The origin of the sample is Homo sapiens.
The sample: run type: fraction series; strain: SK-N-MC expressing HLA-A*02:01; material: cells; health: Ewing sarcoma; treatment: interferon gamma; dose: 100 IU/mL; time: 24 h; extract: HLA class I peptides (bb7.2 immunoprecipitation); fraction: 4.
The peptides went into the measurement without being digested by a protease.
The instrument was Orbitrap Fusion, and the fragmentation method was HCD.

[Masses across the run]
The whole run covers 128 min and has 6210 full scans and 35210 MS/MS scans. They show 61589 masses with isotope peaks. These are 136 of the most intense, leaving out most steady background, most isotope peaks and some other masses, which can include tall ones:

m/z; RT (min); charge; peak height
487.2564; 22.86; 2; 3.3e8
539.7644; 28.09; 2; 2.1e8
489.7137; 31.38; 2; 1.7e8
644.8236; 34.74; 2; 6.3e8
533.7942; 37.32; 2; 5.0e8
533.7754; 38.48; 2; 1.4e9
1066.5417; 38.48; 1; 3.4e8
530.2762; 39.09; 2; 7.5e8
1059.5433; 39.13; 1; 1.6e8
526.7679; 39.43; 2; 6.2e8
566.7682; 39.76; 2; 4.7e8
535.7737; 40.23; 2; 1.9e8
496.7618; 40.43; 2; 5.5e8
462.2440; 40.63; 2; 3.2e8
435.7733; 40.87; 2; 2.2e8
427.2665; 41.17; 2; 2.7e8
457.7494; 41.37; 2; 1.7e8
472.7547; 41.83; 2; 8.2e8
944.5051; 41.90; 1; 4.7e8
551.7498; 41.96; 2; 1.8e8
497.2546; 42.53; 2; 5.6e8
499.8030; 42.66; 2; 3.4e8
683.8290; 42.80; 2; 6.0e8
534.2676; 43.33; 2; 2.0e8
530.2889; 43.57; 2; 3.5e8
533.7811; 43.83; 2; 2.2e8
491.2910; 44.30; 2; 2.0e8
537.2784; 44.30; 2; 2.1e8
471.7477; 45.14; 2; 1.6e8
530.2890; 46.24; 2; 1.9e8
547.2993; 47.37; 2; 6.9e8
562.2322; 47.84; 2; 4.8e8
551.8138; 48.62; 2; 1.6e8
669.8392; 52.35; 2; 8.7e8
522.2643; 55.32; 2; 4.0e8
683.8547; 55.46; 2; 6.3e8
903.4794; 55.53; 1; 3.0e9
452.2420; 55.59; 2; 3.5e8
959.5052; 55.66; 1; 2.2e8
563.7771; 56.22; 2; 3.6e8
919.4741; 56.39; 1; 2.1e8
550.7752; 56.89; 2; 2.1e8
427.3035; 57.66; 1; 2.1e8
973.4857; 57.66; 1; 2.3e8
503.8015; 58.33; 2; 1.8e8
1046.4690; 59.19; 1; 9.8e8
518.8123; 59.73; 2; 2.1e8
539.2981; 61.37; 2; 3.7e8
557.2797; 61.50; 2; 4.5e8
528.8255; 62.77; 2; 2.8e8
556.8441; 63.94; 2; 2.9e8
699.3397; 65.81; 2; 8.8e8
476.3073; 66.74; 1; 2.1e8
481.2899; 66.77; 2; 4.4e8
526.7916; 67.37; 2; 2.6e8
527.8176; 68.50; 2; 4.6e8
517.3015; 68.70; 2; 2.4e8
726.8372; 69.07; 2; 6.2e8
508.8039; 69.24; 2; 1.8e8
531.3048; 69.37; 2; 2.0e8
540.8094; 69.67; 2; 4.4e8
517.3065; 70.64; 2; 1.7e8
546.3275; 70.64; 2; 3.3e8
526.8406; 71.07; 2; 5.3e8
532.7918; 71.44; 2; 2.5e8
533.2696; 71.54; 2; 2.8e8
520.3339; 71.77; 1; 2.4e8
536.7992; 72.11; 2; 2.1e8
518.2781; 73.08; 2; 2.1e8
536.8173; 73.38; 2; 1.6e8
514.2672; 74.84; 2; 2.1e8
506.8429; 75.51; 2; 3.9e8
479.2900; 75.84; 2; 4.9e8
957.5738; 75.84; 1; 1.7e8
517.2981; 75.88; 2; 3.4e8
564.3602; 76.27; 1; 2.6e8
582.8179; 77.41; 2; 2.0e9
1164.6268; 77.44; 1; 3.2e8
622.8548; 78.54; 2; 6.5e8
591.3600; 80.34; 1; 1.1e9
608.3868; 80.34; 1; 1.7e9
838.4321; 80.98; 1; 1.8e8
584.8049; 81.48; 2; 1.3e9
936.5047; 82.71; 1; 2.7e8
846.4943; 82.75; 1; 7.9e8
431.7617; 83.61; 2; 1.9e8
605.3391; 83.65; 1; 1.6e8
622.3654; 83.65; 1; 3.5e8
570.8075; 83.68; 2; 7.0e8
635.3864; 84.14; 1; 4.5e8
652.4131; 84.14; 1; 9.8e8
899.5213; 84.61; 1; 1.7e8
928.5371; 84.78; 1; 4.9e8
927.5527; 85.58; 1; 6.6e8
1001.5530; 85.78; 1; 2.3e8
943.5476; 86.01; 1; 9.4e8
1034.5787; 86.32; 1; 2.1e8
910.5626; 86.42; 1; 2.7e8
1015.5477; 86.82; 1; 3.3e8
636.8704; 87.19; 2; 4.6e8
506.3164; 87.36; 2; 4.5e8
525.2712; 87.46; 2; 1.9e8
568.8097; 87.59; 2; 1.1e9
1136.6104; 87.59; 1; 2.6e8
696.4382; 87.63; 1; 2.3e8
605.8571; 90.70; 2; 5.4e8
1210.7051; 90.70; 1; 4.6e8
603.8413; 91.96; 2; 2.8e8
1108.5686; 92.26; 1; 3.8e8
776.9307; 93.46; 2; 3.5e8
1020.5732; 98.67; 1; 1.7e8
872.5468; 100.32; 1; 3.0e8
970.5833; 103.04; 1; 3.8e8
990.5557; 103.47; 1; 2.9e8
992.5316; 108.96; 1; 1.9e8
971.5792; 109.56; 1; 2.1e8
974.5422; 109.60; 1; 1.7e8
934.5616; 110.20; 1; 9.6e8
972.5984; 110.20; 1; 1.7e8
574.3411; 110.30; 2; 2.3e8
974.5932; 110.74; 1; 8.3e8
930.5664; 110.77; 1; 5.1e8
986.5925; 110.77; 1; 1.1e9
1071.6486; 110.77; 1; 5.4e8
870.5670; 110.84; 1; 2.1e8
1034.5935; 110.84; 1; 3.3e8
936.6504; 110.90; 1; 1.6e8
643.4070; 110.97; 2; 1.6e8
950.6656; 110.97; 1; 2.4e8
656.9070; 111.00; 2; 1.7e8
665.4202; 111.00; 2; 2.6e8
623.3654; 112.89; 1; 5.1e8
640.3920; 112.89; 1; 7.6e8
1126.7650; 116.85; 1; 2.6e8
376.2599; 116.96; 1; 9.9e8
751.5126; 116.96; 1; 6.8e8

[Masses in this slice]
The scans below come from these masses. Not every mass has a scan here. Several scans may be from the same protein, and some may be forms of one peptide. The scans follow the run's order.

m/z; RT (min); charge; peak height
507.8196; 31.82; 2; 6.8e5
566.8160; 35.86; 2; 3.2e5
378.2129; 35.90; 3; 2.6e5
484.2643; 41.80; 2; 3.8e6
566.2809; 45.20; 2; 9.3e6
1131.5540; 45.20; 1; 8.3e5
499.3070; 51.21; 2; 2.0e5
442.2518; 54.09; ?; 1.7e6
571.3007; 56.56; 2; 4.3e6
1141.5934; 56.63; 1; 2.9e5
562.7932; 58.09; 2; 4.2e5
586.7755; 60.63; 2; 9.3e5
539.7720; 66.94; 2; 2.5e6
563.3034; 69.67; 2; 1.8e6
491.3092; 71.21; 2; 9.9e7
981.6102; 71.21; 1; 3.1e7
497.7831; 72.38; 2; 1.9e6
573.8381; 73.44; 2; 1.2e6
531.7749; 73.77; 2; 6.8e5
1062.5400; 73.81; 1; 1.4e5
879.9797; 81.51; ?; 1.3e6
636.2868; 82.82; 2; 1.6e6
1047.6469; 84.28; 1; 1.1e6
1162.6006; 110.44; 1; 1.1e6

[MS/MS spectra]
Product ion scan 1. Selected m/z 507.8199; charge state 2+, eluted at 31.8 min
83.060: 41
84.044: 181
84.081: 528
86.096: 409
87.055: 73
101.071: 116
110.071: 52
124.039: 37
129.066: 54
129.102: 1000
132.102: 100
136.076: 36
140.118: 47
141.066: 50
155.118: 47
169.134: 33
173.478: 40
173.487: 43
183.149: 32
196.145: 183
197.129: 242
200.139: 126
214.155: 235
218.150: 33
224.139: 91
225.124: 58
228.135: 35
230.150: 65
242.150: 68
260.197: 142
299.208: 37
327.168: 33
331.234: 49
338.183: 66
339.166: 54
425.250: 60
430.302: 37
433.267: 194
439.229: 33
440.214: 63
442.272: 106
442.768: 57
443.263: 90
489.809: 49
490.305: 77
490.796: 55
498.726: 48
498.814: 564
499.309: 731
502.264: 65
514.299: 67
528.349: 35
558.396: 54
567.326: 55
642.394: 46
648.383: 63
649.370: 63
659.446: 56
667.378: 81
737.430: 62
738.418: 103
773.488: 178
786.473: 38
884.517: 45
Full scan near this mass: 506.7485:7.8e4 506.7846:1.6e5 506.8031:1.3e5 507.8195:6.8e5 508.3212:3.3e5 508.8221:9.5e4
First choice: QLNTKVAKL (confidence 99%)
Identified fragments: 84.044 imm(Q-NH3), 84.081 imm(K-NH3), 86.096 imm(L/I), 87.055 imm(N), 101.071 a1, 132.102 y1, 200.139 int(AK), 214.155 a2, 224.139 b2-H2O, 225.124 b2-NH3, 228.135 int(LN), 230.150 int(TK), 242.150 b2, 260.197 y2, 299.208 int(KVA), 331.234 y3, 338.183 b3-H2O, 339.166 b3-NH3, 430.302 y4, 433.267 b8-H2O++, 439.229 b4-H2O, 440.214 b4-NH3, 442.272 b8++, 443.263 int(NTKV), 498.814 precursor-H2O++, 499.309 precursor-NH3++, 558.396 y5, 567.326 b5-H2O, 659.446 y6, 667.378 b6-NH3, 737.430 b7-H2O, 738.418 b7-NH3, 773.488 y7

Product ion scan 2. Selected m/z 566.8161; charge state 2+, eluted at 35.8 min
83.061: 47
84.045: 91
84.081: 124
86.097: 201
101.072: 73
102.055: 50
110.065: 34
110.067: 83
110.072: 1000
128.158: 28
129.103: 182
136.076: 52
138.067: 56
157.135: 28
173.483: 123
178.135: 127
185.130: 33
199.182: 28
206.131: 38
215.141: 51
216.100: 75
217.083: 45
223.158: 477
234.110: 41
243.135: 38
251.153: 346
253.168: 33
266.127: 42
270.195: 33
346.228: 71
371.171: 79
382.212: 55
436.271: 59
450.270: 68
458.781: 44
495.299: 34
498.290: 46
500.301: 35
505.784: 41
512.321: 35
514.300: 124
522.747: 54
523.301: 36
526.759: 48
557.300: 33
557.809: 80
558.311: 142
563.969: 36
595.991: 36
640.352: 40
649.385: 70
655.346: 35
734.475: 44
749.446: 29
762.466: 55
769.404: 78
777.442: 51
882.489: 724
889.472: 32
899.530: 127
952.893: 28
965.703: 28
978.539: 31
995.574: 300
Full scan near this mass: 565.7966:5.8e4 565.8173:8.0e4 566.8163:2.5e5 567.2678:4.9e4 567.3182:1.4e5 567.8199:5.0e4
First choice: HLLERLHQS (confidence 99%)
Identified fragments: 84.045 imm(E-H2O), 86.097 imm(L/I), 101.072 imm(Q), 102.055 imm(E), 110.072 imm(H), 215.141 int(LE-CO), 216.100 y2-H2O, 217.083 y2-NH3, 223.158 a2, 234.110 y2, 243.135 int(LE), 251.153 b2, 266.127 int(HQ), 270.195 int(RL), 346.228 b3-H2O, 371.171 y3, 450.270 b7++, 498.290 y8++, 505.784 b8-NH3++, 512.321 int(LLER), 514.300 b8++, 558.311 precursor-NH3++, 649.385 b5, 734.475 a6, 762.466 b6, 769.404 y6, 882.489 y7, 899.530 b7, 978.539 y8-NH3, 995.574 y8

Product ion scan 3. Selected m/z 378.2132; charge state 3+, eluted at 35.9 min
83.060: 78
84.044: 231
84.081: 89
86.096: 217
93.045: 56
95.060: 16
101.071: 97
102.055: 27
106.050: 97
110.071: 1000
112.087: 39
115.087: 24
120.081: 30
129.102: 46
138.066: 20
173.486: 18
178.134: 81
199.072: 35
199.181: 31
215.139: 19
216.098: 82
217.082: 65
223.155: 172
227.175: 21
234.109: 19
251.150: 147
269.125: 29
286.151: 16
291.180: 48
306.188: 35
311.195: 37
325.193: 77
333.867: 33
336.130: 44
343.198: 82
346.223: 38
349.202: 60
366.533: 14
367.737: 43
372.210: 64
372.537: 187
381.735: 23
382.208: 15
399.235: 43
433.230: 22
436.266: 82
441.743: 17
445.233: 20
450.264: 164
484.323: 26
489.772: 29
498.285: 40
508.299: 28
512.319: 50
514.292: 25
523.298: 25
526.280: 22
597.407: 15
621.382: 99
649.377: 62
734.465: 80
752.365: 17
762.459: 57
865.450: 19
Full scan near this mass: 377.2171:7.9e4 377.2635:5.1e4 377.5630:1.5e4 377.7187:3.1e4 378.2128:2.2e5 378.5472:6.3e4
Same neutral mass as scan 2, at another charge and at about the same time. Recurring here: scan 2's b2, b5, b6, b7++, b8++, y2 and y8++.
First choice: HLLERLHQS (confidence 99%)
Identified fragments: 84.044 imm(E-H2O), 86.096 imm(L/I), 101.071 imm(Q), 102.055 imm(E), 106.050 y1, 110.071 imm(H), 112.087 imm(R-NH3), 199.181 int(LL-CO), 216.098 y2-H2O, 217.082 y2-NH3, 223.155 a2, 227.175 int(LL), 234.109 y2, 251.150 b2, 286.151 int(ER), 325.193 b5++, 346.223 b3-H2O, 372.210 precursor-H2O+++, 372.537 precursor-NH3+++, 381.735 b6++, 399.235 int(LER), 433.230 y7-NH3++, 441.743 y7++, 450.264 b7++, 489.772 y8-NH3++, 498.285 y8++, 512.319 int(LLER), 514.292 b8++, 621.382 a5, 649.377 b5, 734.465 a6, 752.365 y6-NH3, 762.459 b6, 865.450 y7-NH3

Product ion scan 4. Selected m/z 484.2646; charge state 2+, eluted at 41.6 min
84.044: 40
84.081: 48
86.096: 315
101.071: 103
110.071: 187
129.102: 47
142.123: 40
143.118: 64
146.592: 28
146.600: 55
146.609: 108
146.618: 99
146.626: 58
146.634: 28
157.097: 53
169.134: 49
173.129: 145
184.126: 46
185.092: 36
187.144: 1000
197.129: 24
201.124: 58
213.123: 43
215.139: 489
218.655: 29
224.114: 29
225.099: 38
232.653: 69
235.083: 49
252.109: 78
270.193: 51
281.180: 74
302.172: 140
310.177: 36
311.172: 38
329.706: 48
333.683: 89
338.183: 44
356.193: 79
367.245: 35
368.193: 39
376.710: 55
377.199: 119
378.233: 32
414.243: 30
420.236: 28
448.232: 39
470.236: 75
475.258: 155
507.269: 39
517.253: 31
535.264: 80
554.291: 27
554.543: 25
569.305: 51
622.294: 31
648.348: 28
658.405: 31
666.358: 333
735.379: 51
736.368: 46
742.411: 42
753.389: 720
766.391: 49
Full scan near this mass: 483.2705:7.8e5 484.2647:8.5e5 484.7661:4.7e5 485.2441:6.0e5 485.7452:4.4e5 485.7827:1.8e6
First choice: TLSPVNHSL (confidence 99%)
Identified fragments: 86.096 imm(L/I), 110.071 imm(H), 157.097 int(SP-CO), 185.092 int(SP), 187.144 a2, 197.129 b2-H2O, 201.124 y2-H2O, 215.139 b2, 224.114 int(NH-CO), 225.099 int(HS), 252.109 int(NH), 302.172 b3, 311.172 int(PVN), 333.683 y6++, 338.183 y3-H2O, 356.193 y3, 368.193 y7-H2O++, 377.199 y7++, 448.232 int(PVNH), 470.236 y4, 475.258 precursor-H2O++, 535.264 int(PVNHS), 569.305 y5, 648.348 y6-H2O, 666.358 y6, 735.379 y7-H2O, 736.368 y7-NH3, 753.389 y7

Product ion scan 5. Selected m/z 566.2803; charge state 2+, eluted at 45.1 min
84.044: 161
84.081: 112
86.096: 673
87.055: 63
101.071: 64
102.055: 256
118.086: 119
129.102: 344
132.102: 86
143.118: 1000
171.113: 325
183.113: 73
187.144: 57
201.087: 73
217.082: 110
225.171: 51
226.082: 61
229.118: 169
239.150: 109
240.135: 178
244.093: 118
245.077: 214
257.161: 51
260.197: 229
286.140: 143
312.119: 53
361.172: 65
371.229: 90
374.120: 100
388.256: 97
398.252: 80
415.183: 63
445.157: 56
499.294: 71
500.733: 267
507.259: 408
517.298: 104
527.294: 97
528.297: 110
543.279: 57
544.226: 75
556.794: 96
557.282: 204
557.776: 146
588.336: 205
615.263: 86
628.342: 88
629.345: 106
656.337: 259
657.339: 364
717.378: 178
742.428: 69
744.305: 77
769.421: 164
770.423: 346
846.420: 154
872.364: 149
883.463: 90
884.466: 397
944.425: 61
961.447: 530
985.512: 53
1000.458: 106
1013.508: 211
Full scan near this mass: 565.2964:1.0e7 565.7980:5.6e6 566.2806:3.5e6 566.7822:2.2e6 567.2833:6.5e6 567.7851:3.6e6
First choice: GLDEEAEQKL (confidence 99%)
Identified fragments: 84.044 imm(E-H2O), 84.081 imm(K-NH3), 86.096 imm(L/I), 101.071 imm(Q), 102.055 imm(E), 132.102 y1, 143.118 a2, 171.113 b2, 201.087 int(EA), 217.082 int(DE-CO), 229.118 int(LD), 245.077 int(DE), 257.161 int(QK), 260.197 y2, 286.140 b3, 371.229 y3-NH3, 374.120 int(DEE), 388.256 y3, 415.183 b4, 445.157 int(DEEA), 500.733 b9++, 517.298 y4, 544.226 b5, 588.336 y5, 615.263 b6, 717.378 y6, 744.305 b7, 846.420 y7, 872.364 b8, 944.425 y8-NH3, 961.447 y8, 1000.458 b9
Probably mixed in: RLQEEINEV, charge 2, m/z 565.30; its peaks: 118.086 y1, 361.172 y3, 398.252 b3, 527.294 b4, 656.337 b5, 769.421 b6, 883.463 b7

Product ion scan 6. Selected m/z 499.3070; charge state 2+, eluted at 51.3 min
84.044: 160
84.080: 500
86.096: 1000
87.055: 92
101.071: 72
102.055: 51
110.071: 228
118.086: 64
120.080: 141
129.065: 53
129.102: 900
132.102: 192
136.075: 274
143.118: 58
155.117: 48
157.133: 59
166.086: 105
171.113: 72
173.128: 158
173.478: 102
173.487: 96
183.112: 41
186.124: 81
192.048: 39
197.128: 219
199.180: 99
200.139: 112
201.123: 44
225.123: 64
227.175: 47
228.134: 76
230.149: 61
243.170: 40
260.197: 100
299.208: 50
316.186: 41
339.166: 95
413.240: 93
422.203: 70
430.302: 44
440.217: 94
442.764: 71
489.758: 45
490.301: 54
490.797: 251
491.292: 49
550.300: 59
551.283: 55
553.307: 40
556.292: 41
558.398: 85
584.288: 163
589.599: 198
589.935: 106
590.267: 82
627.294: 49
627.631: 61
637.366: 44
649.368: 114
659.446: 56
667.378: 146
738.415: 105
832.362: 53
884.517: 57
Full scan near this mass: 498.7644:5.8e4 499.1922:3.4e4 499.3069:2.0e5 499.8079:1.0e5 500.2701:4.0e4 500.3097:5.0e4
Against scan 1, the neutral mass is about 17.03 Da lighter. Shared peaks include scan 1's y1, y2, y4, y5 and y6. Shifted by that mass: that scan's b2 to 225.123.
First choice: [Gln->pyro-Glu]-QLNTKVAKL (confidence 99%)
Identified fragments: 84.044 a1, 84.080 imm(K-NH3), 86.096 imm(L/I), 87.055 imm(N), 101.071 imm(Q), 132.102 y1, 197.128 a2, 225.123 b2, 243.170 y2-NH3, 260.197 y2, 299.208 int(KVA), 339.166 b3, 422.203 b4-H2O, 430.302 y4, 440.217 b4, 490.301 precursor-H2O++, 490.797 precursor-NH3++, 550.300 b5-H2O, 551.283 b5-NH3, 558.398 y5, 649.368 b6-H2O, 659.446 y6, 667.378 b6, 738.415 b7

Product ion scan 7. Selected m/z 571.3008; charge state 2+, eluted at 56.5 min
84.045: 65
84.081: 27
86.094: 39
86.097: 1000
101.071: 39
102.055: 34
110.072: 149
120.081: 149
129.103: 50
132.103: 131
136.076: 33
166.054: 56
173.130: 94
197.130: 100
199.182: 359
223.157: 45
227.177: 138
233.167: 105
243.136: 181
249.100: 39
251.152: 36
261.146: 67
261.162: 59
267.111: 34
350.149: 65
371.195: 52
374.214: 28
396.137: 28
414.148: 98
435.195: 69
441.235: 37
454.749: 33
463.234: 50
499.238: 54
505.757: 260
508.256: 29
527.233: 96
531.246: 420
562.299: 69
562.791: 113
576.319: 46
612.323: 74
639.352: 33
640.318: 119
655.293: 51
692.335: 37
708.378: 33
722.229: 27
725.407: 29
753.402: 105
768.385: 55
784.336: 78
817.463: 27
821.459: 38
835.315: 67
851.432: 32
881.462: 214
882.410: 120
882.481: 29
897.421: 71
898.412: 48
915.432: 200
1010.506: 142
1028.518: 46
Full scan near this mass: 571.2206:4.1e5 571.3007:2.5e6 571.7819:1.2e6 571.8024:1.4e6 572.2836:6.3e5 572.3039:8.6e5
First choice: LLM[Oxidation]EHIQEI (confidence 99%)
Identified fragments: 84.045 imm(E-H2O), 86.097 imm(L/I), 101.071 imm(Q), 102.055 imm(E), 110.072 imm(H), 132.103 y1, 199.182 a2, 223.157 int(HI-CO), 227.177 b2, 243.136 y2-H2O, 249.100 int(EH-H2O), 251.152 int(HI), 261.146 y2, 267.111 int(EH), 371.195 y3-H2O, 374.214 b3, 396.137 int(M[Oxidation]EH-H2O), 414.148 int(M[Oxidation]EH), 441.235 b7++, 505.757 b8++, 508.256 int(EHIQ), 527.233 int(LM[Oxidation]EH), 562.299 precursor-H2O++, 562.791 precursor-NH3++, 576.319 b5-CH4SO, 612.323 a5, 639.352 y5, 640.318 b5, 725.407 a6, 753.402 b6, 817.463 b7-CH4SO, 851.432 y7-CH4SO, 881.462 b7, 897.421 y7-H2O, 898.412 y7-NH3, 915.432 y7, 1010.506 b8, 1028.518 y8

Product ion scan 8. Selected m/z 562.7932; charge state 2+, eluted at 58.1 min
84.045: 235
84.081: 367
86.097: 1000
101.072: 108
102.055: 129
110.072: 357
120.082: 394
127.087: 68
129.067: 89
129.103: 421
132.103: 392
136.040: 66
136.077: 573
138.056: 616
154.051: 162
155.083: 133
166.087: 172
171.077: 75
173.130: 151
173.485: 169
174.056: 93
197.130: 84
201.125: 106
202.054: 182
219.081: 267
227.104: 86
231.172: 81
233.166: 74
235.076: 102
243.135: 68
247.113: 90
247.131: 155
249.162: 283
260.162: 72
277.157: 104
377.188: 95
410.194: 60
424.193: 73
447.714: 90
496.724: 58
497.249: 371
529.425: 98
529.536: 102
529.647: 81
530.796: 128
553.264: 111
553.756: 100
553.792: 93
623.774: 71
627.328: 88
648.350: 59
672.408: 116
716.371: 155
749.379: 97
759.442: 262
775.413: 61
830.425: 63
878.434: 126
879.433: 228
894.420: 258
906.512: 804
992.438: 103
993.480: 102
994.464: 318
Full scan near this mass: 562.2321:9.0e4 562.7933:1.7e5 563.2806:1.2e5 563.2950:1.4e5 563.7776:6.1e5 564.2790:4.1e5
First choice: AM[Oxidation]FSGRVEVL (confidence 99%)
Identified fragments: 84.045 imm(E-H2O), 86.097 imm(L/I), 102.055 imm(E), 120.082 imm(F), 132.103 y1, 155.083 b2-CH4SO, 219.081 b2, 231.172 y2, 447.714 b8++, 497.249 b9++, 530.796 precursor-CH4SO++, 553.792 precursor-H2O++, 672.408 y6, 759.442 y7, 830.425 b8-CH4SO, 894.420 b8, 906.512 y8

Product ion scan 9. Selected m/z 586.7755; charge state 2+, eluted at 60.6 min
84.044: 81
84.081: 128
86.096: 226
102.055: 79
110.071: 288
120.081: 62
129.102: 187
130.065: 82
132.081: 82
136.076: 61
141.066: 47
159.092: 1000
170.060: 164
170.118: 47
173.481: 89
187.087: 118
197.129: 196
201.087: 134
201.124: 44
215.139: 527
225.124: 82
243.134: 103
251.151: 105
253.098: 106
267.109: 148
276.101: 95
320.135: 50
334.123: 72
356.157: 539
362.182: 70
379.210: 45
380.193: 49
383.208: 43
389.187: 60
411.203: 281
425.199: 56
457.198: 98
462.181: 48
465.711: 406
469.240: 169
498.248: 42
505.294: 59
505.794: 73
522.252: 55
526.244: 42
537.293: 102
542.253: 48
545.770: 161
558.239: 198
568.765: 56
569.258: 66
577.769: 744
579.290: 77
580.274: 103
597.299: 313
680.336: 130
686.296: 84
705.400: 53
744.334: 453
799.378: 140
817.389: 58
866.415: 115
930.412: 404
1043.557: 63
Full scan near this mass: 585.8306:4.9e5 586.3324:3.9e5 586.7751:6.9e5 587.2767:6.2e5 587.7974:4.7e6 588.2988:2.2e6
First choice: ELWM[Oxidation]QLHEA (confidence 99%)
Identified fragments: 84.044 imm(E-H2O), 86.096 imm(L/I), 102.055 a1, 110.071 imm(H), 159.092 imm(W), 201.087 y2-H2O, 215.139 a2, 225.124 b2-H2O, 243.134 b2, 251.151 int(LH), 267.109 int(HE), 276.101 int(M[Oxidation]Q), 334.123 int(WM[Oxidation]), 356.157 y3, 362.182 int(LHE-H2O), 379.210 int(QLH), 380.193 int(LHE), 389.187 int(M[Oxidation]QL), 411.203 b3-H2O, 457.198 y7-NH3++, 462.181 int(WM[Oxidation]Q), 465.711 y7++, 469.240 y4, 522.252 y8++, 526.244 int(M[Oxidation]QLH), 542.253 b8++, 558.239 b4-H2O, 577.769 precursor-H2O++, 579.290 y5-H2O, 580.274 y5-NH3, 597.299 y5, 680.336 y6-CH4SO, 686.296 b5-H2O, 744.334 y6, 799.378 b6-H2O, 817.389 b6, 866.415 y7-CH4SO, 930.412 y7

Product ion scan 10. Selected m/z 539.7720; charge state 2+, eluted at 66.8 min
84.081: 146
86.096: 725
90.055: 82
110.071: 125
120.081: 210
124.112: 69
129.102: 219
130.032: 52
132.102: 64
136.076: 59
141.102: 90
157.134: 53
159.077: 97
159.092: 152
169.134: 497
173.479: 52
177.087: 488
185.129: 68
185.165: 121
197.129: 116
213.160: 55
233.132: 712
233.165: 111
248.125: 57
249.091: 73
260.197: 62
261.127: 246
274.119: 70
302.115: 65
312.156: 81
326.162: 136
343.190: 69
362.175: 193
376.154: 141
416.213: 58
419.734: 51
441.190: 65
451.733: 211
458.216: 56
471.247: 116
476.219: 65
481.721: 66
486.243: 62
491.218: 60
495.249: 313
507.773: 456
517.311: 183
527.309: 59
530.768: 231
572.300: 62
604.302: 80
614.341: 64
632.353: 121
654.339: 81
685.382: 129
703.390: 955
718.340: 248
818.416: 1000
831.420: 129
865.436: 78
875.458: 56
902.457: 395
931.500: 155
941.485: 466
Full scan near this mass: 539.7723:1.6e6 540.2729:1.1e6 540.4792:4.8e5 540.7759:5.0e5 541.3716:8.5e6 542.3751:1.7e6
First choice: M[Oxidation]LDWRLASA (confidence 99%)
Identified fragments: 86.096 imm(L/I), 90.055 y1, 157.134 int(LA-CO), 159.077 y2-H2O, 159.092 imm(W), 177.087 y2, 185.129 int(LA), 197.129 b2-CH4SO, 233.132 a2, 248.125 y3, 261.127 b2, 274.119 int(DW-CO), 302.115 int(DW), 312.156 b3-CH4SO, 343.190 y6-H2O++, 376.154 b3, 416.213 b6++, 451.733 b7++, 458.216 int(DWR), 486.243 b8-H2O++, 495.249 b8++, 507.773 precursor-CH4SO++, 517.311 y5, 527.309 int(WRLA), 530.768 precursor-H2O++, 654.339 b5-CH4SO, 685.382 y6-H2O, 703.390 y6, 718.340 b5, 818.416 y7, 831.420 b6, 902.457 b7, 931.500 y8

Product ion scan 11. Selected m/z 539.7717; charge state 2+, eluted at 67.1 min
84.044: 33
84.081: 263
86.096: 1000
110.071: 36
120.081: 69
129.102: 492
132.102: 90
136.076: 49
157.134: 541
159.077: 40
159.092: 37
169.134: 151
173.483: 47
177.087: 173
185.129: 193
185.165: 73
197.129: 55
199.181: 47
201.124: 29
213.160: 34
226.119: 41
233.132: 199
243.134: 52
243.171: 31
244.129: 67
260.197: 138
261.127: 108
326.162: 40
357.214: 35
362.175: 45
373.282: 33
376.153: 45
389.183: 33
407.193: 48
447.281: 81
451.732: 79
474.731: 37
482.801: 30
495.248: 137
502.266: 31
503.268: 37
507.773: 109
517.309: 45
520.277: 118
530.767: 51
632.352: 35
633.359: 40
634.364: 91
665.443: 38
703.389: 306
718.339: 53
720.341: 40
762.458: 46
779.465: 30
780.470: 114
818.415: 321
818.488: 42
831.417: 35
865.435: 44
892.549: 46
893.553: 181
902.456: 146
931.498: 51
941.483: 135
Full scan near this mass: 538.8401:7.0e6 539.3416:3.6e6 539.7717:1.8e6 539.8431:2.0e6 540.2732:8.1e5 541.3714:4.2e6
Same precursor as scan 10 and at about the same time. Shared peaks include that scan's b7, b7++, b8++, y2, y5, y6, y7 and y8.
First choice: M[Oxidation]LDWRLASA (confidence 99%)
Identified fragments: 86.096 imm(L/I), 157.134 int(LA-CO), 159.077 y2-H2O, 159.092 imm(W), 177.087 y2, 185.129 int(LA), 197.129 b2-CH4SO, 233.132 a2, 261.127 b2, 376.153 b3, 451.732 b7++, 495.248 b8++, 507.773 precursor-CH4SO++, 517.309 y5, 530.767 precursor-H2O++, 703.389 y6, 718.339 b5, 818.415 y7, 831.417 b6, 902.456 b7, 931.498 y8

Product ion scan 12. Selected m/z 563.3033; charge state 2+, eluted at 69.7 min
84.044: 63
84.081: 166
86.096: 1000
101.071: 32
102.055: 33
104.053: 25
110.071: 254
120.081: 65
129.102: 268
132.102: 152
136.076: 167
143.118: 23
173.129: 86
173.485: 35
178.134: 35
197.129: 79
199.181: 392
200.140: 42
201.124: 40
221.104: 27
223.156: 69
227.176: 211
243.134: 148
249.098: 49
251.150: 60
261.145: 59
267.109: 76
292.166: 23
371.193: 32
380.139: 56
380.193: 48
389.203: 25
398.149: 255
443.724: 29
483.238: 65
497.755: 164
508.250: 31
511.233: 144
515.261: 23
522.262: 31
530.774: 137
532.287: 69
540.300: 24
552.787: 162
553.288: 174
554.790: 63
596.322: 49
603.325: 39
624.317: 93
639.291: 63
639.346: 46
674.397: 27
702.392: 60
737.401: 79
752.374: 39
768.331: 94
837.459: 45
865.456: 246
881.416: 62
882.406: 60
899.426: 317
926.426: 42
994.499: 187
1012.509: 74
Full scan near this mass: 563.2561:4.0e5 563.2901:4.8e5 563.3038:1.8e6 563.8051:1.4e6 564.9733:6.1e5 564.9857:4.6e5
Relative to scan 7, the neutral mass is about 15.99 Da lighter. Shared peaks include that scan's b2, y1, y2 and y5. Shifted by that mass, divided by the ion's charge: that scan's b5 to 624.317, b6 to 737.401, b7 to 865.456, b8 to 994.499, b8++ to 497.755.
First choice: LLMEHIQEI (confidence 99%)
Identified fragments: 84.044 imm(E-H2O), 86.096 imm(L/I), 101.071 imm(Q), 102.055 imm(E), 104.053 imm(M), 110.071 imm(H), 132.102 y1, 199.181 a2, 223.156 int(HI-CO), 227.176 b2, 243.134 y2-H2O, 249.098 int(EH-H2O), 251.150 int(HI), 261.145 y2, 267.109 int(EH), 371.193 y3-H2O, 380.139 int(MEH-H2O), 380.193 int(EHI), 389.203 y3, 398.149 int(MEH), 497.755 b8++, 508.250 int(EHIQ), 511.233 int(LMEH), 554.790 precursor-NH3++, 596.322 a5, 624.317 b5, 639.346 y5, 737.401 b6, 837.459 a7, 865.456 b7, 881.416 y7-H2O, 882.406 y7-NH3, 899.426 y7, 994.499 b8, 1012.509 y8

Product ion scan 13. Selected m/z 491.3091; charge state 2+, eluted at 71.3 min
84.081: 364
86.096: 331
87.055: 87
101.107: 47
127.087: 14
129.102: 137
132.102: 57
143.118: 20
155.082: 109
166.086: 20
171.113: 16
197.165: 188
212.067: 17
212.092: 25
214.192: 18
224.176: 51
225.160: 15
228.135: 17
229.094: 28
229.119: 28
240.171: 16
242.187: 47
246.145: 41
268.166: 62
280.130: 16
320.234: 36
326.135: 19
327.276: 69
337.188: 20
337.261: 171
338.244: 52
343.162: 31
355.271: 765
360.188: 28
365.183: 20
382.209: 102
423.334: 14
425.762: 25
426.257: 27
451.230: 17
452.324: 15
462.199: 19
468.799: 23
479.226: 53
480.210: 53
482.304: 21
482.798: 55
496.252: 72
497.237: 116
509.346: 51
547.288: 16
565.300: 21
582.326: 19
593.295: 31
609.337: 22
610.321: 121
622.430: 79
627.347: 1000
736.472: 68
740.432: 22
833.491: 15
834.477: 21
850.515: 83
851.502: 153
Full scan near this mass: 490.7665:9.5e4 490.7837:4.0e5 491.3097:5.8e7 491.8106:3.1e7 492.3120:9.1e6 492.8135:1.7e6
First choice: KLIPGLNNL (confidence 99%)
Identified fragments: 84.081 imm(K-NH3), 86.096 imm(L/I), 87.055 imm(N), 101.107 a1, 127.087 int(PG-CO), 132.102 y1, 143.118 int(GL-CO), 155.082 int(PG), 171.113 int(GL), 214.192 a2, 224.176 b2-H2O, 225.160 b2-NH3, 228.135 y2-H2O, 229.094 int(NN), 229.119 y2-NH3, 242.187 b2, 246.145 y2, 268.166 int(IPG), 327.276 a3, 337.261 b3-H2O, 338.244 b3-NH3, 343.162 y3-NH3, 355.271 b3, 360.188 y3, 382.209 int(PGLN), 425.762 b8++, 452.324 b4, 482.304 precursor-H2O++, 482.798 precursor-NH3++, 496.252 int(PGLNN), 509.346 b5, 610.321 y6-NH3, 622.430 b6, 627.347 y6, 736.472 b7, 740.432 y7, 833.491 b8-NH3, 850.515 b8

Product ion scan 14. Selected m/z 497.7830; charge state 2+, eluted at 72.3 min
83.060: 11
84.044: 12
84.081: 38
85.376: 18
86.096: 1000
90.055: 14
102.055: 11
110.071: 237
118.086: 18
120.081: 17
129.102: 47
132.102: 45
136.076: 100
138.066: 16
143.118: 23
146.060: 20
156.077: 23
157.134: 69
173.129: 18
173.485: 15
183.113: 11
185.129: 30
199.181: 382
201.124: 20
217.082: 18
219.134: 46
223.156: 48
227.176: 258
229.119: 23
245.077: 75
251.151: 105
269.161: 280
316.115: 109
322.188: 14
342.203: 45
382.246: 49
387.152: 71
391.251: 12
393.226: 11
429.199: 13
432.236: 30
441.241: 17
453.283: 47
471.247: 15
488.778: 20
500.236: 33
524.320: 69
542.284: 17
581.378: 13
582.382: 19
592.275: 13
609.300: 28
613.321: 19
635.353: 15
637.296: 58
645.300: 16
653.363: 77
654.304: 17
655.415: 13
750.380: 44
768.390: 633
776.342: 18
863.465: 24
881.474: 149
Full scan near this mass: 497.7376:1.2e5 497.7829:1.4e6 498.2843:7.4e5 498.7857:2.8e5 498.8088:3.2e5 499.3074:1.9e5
First choice: ILDEAALHL (confidence 99%)
Identified fragments: 84.044 imm(E-H2O), 86.096 imm(L/I), 102.055 imm(E), 110.071 imm(H), 132.102 y1, 157.134 int(AL-CO), 185.129 int(AL), 199.181 a2, 201.124 int(LD-CO), 217.082 int(DE-CO), 227.176 b2, 229.119 int(LD), 245.077 int(DE), 251.151 y2-H2O, 269.161 y2, 316.115 int(DEA), 322.188 int(ALH), 342.203 b3, 382.246 y3, 387.152 int(DEAA), 393.226 int(AALH), 429.199 int(LDEA), 432.236 b8++, 441.241 y8++, 453.283 y4, 471.247 b4, 488.778 precursor-H2O++, 524.320 y5, 542.284 b5, 613.321 b6, 635.353 y6-H2O, 653.363 y6, 750.380 y7-H2O, 768.390 y7, 863.465 b8, 881.474 y8

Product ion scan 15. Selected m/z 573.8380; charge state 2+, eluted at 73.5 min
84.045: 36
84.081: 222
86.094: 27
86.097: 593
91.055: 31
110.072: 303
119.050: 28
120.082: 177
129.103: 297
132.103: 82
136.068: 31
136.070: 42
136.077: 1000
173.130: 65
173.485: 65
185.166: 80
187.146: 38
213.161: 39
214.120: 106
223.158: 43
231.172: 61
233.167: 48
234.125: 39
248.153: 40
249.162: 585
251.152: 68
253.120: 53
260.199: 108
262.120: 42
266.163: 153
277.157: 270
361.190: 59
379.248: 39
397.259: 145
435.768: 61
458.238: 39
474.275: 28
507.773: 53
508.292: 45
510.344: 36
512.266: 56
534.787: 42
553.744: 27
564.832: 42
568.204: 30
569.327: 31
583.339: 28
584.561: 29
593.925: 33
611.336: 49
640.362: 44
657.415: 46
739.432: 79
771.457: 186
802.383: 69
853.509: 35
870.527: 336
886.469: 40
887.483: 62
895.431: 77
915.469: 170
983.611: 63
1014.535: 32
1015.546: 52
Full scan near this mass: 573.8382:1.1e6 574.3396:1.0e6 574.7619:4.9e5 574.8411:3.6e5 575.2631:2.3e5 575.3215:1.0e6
First choice: YLVNFLHKL (confidence 99%)
Identified fragments: 84.081 imm(K-NH3), 86.097 imm(L/I), 110.072 imm(H), 120.082 imm(F), 132.103 y1, 136.077 imm(Y), 185.166 int(LV-CO), 213.161 int(LV), 214.120 int(VN), 223.158 int(LH-CO), 234.125 int(NF-CO), 249.162 a2, 251.152 int(LH), 260.199 y2, 262.120 int(NF), 266.163 int(HK), 277.157 b2, 361.190 int(VNF), 379.248 y3-H2O, 397.259 y3, 435.768 y7++, 474.275 int(LVNF), 508.292 b8++, 510.344 y4, 512.266 int(NFLH), 564.832 precursor-H2O++, 657.415 y5, 771.457 y6, 870.527 y7, 887.483 b7, 983.611 y8

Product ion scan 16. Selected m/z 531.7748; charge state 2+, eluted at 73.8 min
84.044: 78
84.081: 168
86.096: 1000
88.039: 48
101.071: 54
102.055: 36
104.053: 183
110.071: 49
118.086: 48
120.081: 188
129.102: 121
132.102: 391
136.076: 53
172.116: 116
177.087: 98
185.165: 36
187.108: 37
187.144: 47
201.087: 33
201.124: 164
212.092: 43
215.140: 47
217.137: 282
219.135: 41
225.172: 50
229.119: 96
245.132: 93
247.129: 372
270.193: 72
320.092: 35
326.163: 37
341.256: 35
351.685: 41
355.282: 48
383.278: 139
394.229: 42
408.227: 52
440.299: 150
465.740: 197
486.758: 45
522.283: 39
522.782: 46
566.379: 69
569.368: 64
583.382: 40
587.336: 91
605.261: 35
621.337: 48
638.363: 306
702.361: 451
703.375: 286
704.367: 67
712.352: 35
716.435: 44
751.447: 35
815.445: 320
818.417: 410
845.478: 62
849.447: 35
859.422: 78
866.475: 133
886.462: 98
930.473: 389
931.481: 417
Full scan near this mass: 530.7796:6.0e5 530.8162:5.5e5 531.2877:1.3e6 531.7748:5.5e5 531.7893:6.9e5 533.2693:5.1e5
Compared with scan 11, this peptide measures about 15.99 Da lighter. The peaks in common include that scan's y2 and y7. Shifted by that mass: that scan's b2 to 245.132, b7 to 886.462.
First choice: MLDWRLASA (confidence 85%) / another sequence or form (confidence 15%)
Identified fragments: 86.096 imm(L/I), 88.039 imm(D), 104.053 imm(M), 177.087 y2, 217.137 a2, 245.132 b2, 818.417 y7, 886.462 b7
Probably mixed in: RLLGM[Oxidation]DLDL, charge 2, m/z 531.29; its peaks: 132.102 y1, 247.129 y2, 270.193 b2, 383.278 b3, 440.299 b4, 587.336 b5, 702.361 b6, 815.445 b7, 930.473 b8

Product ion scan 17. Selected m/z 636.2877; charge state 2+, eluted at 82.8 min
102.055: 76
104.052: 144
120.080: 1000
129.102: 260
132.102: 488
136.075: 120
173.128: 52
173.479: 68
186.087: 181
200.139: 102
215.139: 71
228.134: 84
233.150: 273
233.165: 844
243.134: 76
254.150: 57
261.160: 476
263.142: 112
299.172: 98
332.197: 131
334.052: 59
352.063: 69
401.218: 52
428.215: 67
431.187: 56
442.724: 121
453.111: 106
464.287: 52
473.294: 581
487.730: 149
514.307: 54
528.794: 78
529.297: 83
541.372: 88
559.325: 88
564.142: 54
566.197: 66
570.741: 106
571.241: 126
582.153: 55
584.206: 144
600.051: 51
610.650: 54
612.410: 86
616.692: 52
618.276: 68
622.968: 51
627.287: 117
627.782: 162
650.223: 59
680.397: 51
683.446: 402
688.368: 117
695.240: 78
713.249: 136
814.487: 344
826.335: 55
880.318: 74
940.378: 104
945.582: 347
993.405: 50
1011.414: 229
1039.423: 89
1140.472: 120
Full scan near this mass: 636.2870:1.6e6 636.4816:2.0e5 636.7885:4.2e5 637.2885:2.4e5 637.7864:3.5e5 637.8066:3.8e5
First choice: unknown

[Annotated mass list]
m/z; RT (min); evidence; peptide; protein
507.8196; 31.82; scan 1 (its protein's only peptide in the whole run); QLNTKVAKL; BRAP (rests on one peptide)
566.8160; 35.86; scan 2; HLLERLHQS; GPAA1
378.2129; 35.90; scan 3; HLLERLHQS; GPAA1
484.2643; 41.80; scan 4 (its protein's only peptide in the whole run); TLSPVNHSL; SMAD2 (rests on one peptide)
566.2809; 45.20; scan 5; GLDEEAEQKL; MCM4
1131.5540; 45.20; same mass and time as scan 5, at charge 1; GLDEEAEQKL; MCM4
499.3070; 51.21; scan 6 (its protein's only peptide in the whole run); [Gln->pyro-Glu]-QLNTKVAKL; BRAP (rests on one peptide)
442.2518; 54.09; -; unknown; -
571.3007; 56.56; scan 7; LLM[Oxidation]EHIQEI; CDK5RAP2
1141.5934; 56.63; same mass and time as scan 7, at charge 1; LLM[Oxidation]EHIQEI; CDK5RAP2
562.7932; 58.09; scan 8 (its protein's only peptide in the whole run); AM[Oxidation]FSGRVEVL; KCTD13 (rests on one peptide)
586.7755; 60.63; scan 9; ELWM[Oxidation]QLHEA; GPAA1
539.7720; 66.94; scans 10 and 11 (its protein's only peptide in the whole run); M[Oxidation]LDWRLASA; OSTN (rests on one peptide)
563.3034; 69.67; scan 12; LLMEHIQEI; CDK5RAP2
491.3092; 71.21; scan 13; KLIPGLNNL; TRPC4AP
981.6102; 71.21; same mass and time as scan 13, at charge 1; KLIPGLNNL; TRPC4AP
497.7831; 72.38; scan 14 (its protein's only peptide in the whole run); ILDEAALHL; ATG2B (rests on one peptide)
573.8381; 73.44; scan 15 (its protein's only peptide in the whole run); YLVNFLHKL; TEAD2 (rests on one peptide)
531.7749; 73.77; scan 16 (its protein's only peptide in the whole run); MLDWRLASA; OSTN (rests on one peptide)
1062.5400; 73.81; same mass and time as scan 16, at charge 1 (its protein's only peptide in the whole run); MLDWRLASA; OSTN (rests on one peptide)
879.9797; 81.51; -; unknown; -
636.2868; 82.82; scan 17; unknown; -
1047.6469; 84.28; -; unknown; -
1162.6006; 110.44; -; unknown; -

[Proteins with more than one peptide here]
- Scans 2, 3 and 9: 2 peptides of GPI-anchor transamidase component GPAA1 (GPAA1, O43292). These scans cover residues 348-356 and 391-399 of its 621 residues.